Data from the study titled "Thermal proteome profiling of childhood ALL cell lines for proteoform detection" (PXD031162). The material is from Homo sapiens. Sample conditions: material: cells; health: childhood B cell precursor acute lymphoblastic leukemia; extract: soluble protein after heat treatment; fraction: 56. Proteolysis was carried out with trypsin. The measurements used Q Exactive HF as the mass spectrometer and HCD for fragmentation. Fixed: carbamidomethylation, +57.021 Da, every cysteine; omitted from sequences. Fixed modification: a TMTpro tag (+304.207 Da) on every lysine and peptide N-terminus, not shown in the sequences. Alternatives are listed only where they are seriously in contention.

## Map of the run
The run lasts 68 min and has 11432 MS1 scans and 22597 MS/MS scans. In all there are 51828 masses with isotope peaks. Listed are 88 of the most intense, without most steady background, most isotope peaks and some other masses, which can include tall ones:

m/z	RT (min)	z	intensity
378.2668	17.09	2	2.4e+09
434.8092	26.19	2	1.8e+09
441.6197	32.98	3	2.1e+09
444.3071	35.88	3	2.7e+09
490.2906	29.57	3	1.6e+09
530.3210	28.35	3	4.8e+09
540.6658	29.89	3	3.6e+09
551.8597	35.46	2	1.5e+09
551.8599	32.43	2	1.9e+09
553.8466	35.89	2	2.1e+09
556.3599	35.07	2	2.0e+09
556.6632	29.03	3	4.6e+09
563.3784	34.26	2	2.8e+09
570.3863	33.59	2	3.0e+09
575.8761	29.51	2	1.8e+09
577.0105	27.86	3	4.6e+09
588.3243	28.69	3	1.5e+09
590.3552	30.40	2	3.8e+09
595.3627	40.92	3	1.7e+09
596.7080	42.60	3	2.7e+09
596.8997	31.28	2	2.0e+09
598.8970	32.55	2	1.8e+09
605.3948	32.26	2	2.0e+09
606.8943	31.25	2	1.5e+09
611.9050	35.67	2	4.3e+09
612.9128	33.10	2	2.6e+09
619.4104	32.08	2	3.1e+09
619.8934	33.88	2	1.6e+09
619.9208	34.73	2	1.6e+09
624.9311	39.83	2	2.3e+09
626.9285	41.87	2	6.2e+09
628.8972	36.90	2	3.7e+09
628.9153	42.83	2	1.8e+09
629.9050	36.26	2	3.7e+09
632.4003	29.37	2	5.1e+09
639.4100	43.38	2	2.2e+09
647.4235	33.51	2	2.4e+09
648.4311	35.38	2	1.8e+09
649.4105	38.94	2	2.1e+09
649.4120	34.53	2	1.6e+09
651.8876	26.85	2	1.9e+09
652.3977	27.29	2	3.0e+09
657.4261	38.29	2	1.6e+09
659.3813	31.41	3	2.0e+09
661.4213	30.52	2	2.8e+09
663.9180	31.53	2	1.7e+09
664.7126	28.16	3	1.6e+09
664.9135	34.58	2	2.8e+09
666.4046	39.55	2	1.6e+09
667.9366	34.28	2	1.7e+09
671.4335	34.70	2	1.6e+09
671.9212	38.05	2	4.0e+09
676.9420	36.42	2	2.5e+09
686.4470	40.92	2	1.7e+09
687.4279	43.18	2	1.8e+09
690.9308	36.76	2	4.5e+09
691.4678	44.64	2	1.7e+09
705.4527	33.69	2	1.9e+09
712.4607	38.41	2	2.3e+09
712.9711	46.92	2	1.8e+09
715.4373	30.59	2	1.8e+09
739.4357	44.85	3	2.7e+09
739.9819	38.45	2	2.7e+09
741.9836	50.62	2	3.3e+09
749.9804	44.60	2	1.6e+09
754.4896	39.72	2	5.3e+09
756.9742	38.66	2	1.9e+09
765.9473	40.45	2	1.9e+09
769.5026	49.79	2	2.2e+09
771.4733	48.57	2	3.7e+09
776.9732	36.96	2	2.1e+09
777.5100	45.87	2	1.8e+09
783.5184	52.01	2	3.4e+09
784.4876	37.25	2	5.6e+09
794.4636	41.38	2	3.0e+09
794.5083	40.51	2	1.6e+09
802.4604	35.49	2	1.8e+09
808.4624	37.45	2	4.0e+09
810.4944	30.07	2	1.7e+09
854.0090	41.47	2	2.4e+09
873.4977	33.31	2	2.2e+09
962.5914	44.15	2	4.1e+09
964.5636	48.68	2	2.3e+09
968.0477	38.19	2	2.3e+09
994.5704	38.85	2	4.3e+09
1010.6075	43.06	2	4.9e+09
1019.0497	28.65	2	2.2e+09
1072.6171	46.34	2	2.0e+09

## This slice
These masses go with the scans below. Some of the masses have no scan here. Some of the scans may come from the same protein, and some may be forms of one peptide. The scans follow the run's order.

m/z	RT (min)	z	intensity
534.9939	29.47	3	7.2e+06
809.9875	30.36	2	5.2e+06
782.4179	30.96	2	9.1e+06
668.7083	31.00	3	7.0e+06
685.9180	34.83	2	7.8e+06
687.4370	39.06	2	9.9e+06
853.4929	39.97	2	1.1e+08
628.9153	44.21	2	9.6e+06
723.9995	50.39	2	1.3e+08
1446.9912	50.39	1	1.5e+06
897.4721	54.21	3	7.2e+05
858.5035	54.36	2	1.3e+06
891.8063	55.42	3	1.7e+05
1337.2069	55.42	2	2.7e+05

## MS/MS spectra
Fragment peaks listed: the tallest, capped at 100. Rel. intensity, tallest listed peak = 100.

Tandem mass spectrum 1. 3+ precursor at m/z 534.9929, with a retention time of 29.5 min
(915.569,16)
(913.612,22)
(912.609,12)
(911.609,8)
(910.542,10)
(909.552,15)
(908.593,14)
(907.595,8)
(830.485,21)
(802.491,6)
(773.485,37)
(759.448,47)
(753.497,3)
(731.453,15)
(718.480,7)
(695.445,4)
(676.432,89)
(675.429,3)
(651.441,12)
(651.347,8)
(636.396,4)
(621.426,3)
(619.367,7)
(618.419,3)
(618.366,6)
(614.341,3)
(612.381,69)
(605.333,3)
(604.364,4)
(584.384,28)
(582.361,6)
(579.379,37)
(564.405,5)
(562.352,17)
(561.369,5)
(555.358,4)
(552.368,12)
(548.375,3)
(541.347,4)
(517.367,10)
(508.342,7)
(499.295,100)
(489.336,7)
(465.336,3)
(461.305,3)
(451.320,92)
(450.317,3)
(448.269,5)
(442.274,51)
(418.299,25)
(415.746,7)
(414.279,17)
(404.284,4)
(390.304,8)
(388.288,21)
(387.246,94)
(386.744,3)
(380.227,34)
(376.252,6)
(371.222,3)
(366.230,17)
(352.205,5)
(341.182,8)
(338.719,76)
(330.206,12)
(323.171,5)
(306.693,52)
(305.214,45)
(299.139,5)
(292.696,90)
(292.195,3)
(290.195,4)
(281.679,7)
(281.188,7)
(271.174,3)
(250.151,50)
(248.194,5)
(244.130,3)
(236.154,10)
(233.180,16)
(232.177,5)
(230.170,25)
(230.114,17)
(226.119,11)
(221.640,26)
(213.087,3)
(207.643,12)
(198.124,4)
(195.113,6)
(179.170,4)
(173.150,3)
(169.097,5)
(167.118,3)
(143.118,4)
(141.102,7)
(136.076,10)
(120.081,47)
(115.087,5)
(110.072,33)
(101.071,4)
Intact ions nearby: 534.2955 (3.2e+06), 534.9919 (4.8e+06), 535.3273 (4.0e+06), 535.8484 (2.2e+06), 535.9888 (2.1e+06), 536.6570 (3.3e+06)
Peptide: HGIFAPPQK
Match probability: 99%
Protein: Centrosome-associated protein 350 (CEP350, Q5VT06)
Interpreted peaks:
immonium Q: 101.071
immonium H: 110.072
immonium F: 120.081
AP-CO internal: 141.102
PP-CO internal: 167.118
AP internal: 169.097
PP internal: 195.113
PQ-CO internal: 198.124
b(1)^2: 221.640
PQ internal: 226.119
b(2)^2: 250.151
y(2)-NH3^2: 281.679
y(2)^2: 290.195
whole tag: 305.214
b(3)^2: 306.693
PPQ internal: 323.171
y(3)-NH3^2: 330.206
y(3)^2: 338.719
b(4)-H2O^2: 371.222
b(4)^2: 380.227
y(4)^2: 387.246
a(1): 414.279
b(5)^2: 415.746
b(1): 442.274
y(1): 451.320
b(2): 499.295
y(2)-H2O: 561.369
y(2)-NH3: 562.352
y(2): 579.379
a(3): 584.384
b(3): 612.381
y(3): 676.432
a(4): 731.453
b(4): 759.448
y(4): 773.485
a(5): 802.491
b(5): 830.485

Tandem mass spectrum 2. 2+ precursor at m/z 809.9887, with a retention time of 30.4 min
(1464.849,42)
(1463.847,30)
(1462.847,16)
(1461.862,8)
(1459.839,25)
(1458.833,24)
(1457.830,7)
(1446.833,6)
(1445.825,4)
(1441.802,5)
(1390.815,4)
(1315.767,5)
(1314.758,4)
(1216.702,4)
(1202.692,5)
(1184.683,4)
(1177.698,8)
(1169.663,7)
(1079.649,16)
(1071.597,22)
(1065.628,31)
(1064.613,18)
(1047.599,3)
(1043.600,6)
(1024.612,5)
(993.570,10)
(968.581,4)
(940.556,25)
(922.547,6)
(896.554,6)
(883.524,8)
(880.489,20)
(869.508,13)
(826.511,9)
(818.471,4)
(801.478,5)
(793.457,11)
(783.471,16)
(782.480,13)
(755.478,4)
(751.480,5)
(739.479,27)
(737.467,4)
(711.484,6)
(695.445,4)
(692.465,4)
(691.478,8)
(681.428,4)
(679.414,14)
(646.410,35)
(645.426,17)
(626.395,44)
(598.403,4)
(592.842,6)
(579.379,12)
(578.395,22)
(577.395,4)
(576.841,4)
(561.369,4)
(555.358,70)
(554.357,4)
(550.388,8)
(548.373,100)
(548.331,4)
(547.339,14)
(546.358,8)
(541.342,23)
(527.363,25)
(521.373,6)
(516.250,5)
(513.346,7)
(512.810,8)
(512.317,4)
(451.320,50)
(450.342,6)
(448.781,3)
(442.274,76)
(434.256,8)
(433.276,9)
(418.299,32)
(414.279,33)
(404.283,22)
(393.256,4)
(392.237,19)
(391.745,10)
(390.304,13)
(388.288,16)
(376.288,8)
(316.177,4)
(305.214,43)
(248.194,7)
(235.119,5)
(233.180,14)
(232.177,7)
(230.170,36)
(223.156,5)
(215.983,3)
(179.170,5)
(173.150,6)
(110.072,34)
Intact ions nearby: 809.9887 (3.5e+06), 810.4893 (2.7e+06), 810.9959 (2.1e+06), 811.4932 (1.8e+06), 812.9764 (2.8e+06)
Peptide: HIALSNMPK
Match probability: 90%
Protein: Endoplasmic reticulum aminopeptidase 2 (ERAP2, Q6P179)
Interpreted peaks:
immonium H: 110.072
whole tag: 305.214
a(1): 414.279
b(1): 442.274
y(1): 451.320
a(2): 527.363
y(2): 548.373
b(2): 555.358
a(3): 598.403
b(3): 626.395
y(3): 679.414
a(4): 711.484
b(4): 739.479
y(4): 793.457
prec-NH3^2: 801.478
b(5): 826.511
y(5): 880.489
b(6)-H2O: 922.547
b(6): 940.556
y(6): 993.570
a(7): 1043.600
y(7): 1064.613
b(7): 1071.597
y(8): 1177.698
Another precursor seems to contribute: VHPVSTMIK [z=2] - b(2) 541.342, y(3) 695.445, b(4) 737.467, y(5) 883.524, y(7) 1079.649, b(8) 1169.663, y(8) 1216.702

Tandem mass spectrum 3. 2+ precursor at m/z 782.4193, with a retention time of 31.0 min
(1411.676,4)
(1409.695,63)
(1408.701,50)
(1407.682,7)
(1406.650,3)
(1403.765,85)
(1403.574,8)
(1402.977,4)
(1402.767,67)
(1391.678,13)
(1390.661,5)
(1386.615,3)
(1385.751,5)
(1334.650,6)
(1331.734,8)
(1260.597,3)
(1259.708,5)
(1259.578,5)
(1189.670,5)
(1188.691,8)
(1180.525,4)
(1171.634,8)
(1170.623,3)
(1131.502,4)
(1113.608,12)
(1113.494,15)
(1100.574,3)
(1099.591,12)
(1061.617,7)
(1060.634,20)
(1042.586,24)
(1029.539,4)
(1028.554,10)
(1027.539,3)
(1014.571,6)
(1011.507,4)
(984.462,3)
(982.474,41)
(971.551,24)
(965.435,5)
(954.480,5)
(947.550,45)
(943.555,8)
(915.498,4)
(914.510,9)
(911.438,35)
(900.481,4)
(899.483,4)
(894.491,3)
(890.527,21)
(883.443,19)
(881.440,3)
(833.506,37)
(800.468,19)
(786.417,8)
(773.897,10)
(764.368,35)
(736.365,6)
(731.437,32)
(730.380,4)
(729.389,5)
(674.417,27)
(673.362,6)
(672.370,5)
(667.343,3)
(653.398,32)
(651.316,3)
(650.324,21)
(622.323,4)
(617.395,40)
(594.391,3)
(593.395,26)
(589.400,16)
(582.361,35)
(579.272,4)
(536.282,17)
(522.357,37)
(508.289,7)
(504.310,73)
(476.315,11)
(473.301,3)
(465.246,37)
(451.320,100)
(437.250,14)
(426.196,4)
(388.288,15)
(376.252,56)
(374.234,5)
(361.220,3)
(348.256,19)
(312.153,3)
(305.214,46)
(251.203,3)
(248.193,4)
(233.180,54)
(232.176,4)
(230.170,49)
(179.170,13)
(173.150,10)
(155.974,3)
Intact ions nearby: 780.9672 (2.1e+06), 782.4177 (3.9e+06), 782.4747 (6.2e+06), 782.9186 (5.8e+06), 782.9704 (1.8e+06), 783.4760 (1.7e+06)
Peptide: CANNFAMK
Match probability: 99%
Protein: DNA polymerase epsilon subunit 3 (POLE3, Q9NRF9)
Interpreted peaks:
whole tag: 305.214
a(1): 437.250
y(1): 451.320
b(1): 465.246
a(2): 508.289
b(2): 536.282
y(2): 582.361
b(3): 650.324
y(3): 653.398
b(4): 764.368
y(4): 800.468
a(5): 883.443
b(5): 911.438
y(5): 914.510
a(6): 954.480
b(6): 982.474
y(6): 1028.554
y(7): 1099.591

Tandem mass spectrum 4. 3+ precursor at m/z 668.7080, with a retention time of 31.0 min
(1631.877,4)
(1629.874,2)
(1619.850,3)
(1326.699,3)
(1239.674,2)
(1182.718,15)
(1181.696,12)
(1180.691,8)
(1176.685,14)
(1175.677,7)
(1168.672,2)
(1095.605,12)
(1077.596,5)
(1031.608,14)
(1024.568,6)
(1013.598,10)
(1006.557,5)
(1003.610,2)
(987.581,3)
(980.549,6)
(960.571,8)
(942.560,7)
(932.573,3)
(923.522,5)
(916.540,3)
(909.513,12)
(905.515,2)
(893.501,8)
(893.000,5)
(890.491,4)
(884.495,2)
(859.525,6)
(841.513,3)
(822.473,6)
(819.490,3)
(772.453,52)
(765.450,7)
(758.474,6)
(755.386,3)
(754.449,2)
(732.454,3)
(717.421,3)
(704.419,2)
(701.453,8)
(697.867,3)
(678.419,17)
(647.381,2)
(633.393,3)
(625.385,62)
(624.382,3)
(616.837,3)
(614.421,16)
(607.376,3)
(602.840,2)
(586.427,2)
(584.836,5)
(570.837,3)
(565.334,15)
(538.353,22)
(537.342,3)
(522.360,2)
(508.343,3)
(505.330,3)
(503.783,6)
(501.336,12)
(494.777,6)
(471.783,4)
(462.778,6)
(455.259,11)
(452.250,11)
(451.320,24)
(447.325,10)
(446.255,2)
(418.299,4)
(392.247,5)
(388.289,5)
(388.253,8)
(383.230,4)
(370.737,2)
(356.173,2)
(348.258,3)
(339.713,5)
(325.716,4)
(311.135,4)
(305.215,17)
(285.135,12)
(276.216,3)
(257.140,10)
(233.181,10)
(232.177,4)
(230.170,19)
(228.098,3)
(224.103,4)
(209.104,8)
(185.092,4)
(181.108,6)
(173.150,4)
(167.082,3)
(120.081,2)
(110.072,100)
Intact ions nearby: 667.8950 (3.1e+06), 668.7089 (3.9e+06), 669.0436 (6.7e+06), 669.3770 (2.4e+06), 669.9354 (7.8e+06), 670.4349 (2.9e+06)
Peptide: M[+15.9949]IISGTTAHFSSK
Match probability: 99%
Protein: Endoplasmic reticulum aminopeptidase 2 (ERAP2, Q6P179)
Interpreted peaks:
immonium H: 110.072
immonium F: 120.081
AH-CO internal: 181.108
AH internal: 209.104
HF-CO internal: 257.140
HF internal: 285.135
whole tag: 305.215
AHF internal: 356.173
y(5)-H2O^2: 446.255
y(1): 451.320
b(1): 452.250
y(5)^2: 455.259
b(2)-CH4SO: 501.336
a(2): 537.342
y(2): 538.353
b(2): 565.334
y(3)-H2O: 607.376
b(3)-CH4SO: 614.421
b(9)^2: 616.837
y(3): 625.385
b(3): 678.419
b(4)-CH4SO: 701.453
y(4)-H2O: 754.449
b(5)-CH4SO: 758.474
b(4): 765.450
y(4): 772.453
b(5): 822.473
b(6)-CH4SO: 859.525
b(6)-H2O: 905.515
y(5): 909.513
b(6): 923.522
b(7)-CH4SO: 960.571
y(6): 980.549
b(7)-H2O: 1006.557
b(7): 1024.568
b(8)-CH4SO: 1031.608
b(8)-H2O: 1077.596
b(8): 1095.605
b(9)-CH4SO: 1168.672
y(9): 1239.674
y(10): 1326.699

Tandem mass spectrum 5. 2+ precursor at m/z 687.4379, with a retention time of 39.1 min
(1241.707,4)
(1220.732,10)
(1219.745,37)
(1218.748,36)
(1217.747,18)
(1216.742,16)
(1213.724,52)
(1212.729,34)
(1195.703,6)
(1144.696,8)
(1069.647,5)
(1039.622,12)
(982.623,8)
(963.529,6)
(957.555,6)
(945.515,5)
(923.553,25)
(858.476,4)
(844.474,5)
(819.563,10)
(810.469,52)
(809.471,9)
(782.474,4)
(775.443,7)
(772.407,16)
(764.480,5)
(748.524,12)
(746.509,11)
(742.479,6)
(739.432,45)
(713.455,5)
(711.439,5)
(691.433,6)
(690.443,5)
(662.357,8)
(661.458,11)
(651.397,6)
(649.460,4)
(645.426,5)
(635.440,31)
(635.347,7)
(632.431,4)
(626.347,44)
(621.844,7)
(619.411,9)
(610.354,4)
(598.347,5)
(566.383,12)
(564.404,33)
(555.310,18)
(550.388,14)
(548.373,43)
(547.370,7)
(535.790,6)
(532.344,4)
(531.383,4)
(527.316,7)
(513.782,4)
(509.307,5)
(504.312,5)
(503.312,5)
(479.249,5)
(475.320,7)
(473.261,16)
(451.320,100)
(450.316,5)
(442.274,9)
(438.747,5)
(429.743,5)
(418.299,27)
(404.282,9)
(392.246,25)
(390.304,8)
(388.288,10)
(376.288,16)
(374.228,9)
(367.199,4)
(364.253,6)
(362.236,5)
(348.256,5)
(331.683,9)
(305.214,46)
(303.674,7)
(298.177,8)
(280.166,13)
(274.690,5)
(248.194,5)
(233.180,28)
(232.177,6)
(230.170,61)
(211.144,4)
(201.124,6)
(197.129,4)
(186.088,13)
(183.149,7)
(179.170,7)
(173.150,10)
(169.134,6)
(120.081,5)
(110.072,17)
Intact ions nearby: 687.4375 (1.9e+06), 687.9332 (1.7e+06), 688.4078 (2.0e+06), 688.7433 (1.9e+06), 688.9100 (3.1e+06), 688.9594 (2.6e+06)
Peptide: SYALALK
Match probability: 99%
Protein: ADP-sugar pyrophosphatase (NUDT5, Q9UKK9)
Interpreted peaks:
whole tag: 305.214
a(1): 364.253
b(1): 392.246
y(1): 451.320
a(2): 527.316
b(2): 555.310
y(2): 564.404
a(3): 598.347
b(3): 626.347
y(3): 635.440
a(4): 711.439
b(4): 739.432
y(4): 748.524
a(5): 782.474
b(5): 810.469
y(5): 819.563
b(6): 923.553
y(6): 982.623

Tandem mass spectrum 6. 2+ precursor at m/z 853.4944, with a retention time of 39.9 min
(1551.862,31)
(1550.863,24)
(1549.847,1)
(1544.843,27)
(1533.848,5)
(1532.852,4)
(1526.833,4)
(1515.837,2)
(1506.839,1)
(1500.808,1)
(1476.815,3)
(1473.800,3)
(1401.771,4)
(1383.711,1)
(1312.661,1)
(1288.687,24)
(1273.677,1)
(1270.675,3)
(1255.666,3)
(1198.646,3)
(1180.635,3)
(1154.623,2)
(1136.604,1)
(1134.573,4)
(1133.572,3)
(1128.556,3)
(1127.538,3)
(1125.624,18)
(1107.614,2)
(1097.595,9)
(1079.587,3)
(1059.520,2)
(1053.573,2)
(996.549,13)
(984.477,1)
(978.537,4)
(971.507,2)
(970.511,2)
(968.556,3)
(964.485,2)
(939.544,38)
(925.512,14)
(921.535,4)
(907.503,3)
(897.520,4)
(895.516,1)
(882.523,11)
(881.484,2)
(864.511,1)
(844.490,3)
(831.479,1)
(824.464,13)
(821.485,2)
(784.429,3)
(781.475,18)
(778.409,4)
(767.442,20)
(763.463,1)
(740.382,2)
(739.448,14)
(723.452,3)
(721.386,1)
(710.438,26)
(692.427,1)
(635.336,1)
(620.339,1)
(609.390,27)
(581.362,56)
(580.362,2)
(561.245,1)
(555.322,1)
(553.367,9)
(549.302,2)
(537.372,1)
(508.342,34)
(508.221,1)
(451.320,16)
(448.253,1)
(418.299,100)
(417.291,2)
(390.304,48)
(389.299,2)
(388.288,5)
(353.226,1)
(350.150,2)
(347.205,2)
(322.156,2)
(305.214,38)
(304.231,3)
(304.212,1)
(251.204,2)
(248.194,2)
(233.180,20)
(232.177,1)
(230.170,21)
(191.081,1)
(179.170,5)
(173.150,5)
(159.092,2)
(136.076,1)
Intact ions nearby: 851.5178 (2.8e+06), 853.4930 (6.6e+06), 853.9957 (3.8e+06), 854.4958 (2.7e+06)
Peptide: not identified

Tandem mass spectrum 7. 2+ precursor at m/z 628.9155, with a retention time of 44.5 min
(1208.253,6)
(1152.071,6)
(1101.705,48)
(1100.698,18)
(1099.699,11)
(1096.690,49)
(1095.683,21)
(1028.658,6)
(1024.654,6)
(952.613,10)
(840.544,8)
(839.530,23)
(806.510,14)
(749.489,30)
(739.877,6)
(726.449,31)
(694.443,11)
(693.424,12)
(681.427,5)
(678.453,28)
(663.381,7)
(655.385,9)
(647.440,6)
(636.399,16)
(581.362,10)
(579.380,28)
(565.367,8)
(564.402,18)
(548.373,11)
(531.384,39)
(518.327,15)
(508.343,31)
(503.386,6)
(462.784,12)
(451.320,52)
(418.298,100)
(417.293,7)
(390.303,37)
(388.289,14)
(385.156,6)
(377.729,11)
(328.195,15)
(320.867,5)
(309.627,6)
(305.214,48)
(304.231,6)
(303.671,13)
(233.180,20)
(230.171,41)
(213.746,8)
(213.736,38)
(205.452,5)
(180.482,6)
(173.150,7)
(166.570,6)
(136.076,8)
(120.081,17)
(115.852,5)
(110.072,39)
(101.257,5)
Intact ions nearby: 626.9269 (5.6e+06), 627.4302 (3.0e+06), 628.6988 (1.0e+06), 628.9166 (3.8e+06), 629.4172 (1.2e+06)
Peptide: no reliable match

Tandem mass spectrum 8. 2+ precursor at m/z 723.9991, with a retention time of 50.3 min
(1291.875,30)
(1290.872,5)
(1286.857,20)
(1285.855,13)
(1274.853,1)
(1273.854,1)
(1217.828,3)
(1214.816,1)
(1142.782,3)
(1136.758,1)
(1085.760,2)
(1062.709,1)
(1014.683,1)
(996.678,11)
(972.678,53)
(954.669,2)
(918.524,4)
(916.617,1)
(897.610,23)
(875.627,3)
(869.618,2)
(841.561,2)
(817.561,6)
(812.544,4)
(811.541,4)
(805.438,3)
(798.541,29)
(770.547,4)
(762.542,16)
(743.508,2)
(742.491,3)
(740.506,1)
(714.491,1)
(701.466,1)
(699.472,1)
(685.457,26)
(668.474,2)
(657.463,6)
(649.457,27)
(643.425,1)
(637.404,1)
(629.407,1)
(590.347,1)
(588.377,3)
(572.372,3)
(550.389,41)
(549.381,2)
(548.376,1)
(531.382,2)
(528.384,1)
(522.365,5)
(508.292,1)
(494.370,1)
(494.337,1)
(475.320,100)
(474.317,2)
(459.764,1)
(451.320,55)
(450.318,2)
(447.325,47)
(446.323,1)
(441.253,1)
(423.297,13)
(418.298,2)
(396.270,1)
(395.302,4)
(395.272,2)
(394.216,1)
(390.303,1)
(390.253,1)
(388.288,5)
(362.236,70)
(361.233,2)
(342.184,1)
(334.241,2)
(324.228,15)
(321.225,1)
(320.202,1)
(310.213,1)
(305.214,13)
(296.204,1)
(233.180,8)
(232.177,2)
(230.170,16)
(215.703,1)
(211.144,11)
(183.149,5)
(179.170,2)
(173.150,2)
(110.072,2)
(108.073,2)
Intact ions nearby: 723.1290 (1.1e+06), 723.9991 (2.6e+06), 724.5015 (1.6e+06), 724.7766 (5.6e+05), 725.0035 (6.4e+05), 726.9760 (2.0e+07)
Peptide: GIPLLVVK
Match probability: 99%
Protein: Endoplasmic reticulum aminopeptidase 2 (ERAP2, Q6P179)
Interpreted peaks:
IP-CO internal: 183.149
IP internal: 211.144
whole tag: 305.214
IPL internal: 324.228
a(1): 334.241
b(1): 362.236
PLLV internal: 423.297
a(2): 447.325
y(1): 451.320
b(2): 475.320
PLLVV internal: 522.365
y(2): 550.389
b(3): 572.372
y(3): 649.457
a(4): 657.463
b(4): 685.457
y(4): 762.542
a(5): 770.547
b(5): 798.541
a(6): 869.618
y(5): 875.627
b(6): 897.610
y(6): 972.678
b(7): 996.678
y(7): 1085.760

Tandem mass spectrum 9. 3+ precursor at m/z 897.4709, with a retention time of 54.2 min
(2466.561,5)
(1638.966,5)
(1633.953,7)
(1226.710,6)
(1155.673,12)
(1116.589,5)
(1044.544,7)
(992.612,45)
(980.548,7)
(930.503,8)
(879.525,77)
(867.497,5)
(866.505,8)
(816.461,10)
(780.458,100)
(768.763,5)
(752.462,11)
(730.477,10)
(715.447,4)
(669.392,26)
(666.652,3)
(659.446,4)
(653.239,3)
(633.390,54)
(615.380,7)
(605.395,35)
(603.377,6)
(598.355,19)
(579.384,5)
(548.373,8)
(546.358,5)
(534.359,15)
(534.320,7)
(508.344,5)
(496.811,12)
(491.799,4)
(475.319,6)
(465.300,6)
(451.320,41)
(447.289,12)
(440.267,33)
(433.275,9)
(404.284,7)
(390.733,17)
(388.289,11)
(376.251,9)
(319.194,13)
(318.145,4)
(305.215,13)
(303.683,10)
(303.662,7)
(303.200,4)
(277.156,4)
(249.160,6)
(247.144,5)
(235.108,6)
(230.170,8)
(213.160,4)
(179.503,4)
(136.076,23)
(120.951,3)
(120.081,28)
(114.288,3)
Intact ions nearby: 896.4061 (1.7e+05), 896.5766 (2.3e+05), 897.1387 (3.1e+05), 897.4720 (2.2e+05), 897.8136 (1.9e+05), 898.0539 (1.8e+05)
Peptide: AASVFVLYATSCANNFAM[+15.9949]K isolated at M+1
Match probability: 99%
Protein: DNA polymerase epsilon subunit 3 (POLE3, Q9NRF9)
Interpreted peaks:
immonium F: 120.081
immonium Y: 136.076
VL internal: 213.160
YA internal: 235.108
VF internal: 247.144
LY-CO internal: 249.160
LY internal: 277.156
whole tag: 305.215
b(1): 376.251
b(2): 447.289
y(1): 451.320
b(3): 534.320
y(2)-CH4SO: 534.359
y(2): 598.355
a(4): 605.395
b(4)-H2O: 615.380
b(4): 633.390
y(3): 669.392
a(5): 752.462
b(5): 780.458
y(4): 816.461
y(5)-CH4SO: 866.505
b(6): 879.525
y(5): 930.503
y(6)-CH4SO: 980.548
b(7): 992.612
y(6): 1044.544
b(8): 1155.673
b(9): 1226.710

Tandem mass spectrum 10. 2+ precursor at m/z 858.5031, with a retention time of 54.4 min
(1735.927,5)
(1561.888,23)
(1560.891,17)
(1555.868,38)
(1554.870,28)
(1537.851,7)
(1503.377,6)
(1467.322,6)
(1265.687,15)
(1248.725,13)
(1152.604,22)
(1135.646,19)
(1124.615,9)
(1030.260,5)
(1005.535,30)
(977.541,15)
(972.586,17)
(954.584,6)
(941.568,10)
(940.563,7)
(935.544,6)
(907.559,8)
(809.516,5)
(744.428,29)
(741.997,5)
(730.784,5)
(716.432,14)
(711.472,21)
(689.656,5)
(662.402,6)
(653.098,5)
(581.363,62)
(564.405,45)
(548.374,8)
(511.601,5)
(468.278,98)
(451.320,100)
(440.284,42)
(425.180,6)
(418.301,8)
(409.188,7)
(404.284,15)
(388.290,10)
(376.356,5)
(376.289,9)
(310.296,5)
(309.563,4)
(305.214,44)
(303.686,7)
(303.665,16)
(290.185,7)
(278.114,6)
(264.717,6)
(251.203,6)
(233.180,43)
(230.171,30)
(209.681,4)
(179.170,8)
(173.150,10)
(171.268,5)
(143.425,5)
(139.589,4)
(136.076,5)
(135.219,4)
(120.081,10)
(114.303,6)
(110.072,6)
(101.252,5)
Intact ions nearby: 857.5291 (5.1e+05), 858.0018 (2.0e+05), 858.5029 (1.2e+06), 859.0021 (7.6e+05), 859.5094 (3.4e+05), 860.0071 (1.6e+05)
Peptide: YLYNFFLK
Match probability: 98%
Protein: TBC domain-containing protein kinase-like protein (TBCK, Q8TEA7)
Interpreted peaks:
immonium F: 120.081
immonium Y: 136.076
YN internal: 278.114
whole tag: 305.214
NFF internal: 409.188
YNF internal: 425.180
a(1): 440.284
y(1): 451.320
b(1): 468.278
y(2): 564.405
b(2): 581.363
y(3): 711.472
a(3): 716.432
b(3): 744.428
y(5): 972.586
a(5): 977.541
b(5): 1005.535
a(6): 1124.615
y(6): 1135.646
b(6): 1152.604
y(7): 1248.725
b(7): 1265.687

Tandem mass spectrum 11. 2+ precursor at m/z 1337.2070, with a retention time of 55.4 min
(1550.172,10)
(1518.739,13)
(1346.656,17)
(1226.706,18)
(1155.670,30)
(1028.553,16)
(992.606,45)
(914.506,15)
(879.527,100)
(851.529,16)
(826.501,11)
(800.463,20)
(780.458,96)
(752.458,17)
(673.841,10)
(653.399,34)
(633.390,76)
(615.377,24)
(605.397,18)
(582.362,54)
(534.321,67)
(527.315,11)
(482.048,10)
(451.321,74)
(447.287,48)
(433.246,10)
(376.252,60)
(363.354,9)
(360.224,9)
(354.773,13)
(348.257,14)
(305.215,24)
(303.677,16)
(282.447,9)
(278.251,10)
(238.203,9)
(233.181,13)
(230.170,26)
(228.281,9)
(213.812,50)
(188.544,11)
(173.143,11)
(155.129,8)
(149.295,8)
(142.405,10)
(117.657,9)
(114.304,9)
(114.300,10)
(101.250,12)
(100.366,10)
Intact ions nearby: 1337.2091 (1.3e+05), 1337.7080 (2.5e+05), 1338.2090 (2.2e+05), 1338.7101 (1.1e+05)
Compared with scan 3, the neutral mass is about 1109.58 Da heavier. Recurring here: scan 3's y(1), y(2), y(3), y(4), y(5) and y(6).
Peptide: AASVFVLYATSCANNFAMK
Match probability: 99%
Protein: DNA polymerase epsilon subunit 3 (POLE3, Q9NRF9)
Interpreted peaks:
whole tag: 305.215
a(1): 348.257
b(1): 376.252
SVFV internal: 433.246
b(2): 447.287
y(1): 451.321
b(3): 534.321
y(2): 582.362
a(4): 605.397
b(4)-H2O: 615.377
b(4): 633.390
y(3): 653.399
a(5): 752.458
b(5): 780.458
y(4): 800.463
a(6): 851.529
b(6): 879.527
y(5): 914.506
b(7): 992.606
y(6): 1028.553
b(8): 1155.670
b(9): 1226.706
y(9): 1346.656
y(11): 1518.739

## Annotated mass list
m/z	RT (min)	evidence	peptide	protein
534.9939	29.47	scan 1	HGIFAPPQK	CEP350
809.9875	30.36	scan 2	HIALSNMPK	ERAP2
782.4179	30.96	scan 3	CANNFAMK	POLE3
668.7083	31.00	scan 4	M[+15.9949]IISGTTAHFSSK	ERAP2
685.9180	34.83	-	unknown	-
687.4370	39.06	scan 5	SYALALK	NUDT5
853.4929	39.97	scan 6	unknown	-
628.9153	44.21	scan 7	unknown	-
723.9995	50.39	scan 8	GIPLLVVK	ERAP2
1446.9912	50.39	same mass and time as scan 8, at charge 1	GIPLLVVK	ERAP2
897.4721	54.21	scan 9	AASVFVLYATSCANNFAM[+15.9949]K isolated at M+1	POLE3
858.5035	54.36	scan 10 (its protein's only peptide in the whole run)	YLYNFFLK	TBCK (rests on one peptide)
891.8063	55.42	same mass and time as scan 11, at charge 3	AASVFVLYATSCANNFAMK	POLE3
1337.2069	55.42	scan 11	AASVFVLYATSCANNFAMK	POLE3

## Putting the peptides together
- Scans 2, 4 and 8: 3 peptides of Endoplasmic reticulum aminopeptidase 2 (ERAP2, Q6P179). These scans cover residues 230-238, 546-553 and 896-908 of its 960 residues.
- Scans 3, 9 and 11: 2 peptides of DNA polymerase epsilon subunit 3 (POLE3, Q9NRF9). These scans cover residues 40-58 of its 147 residues.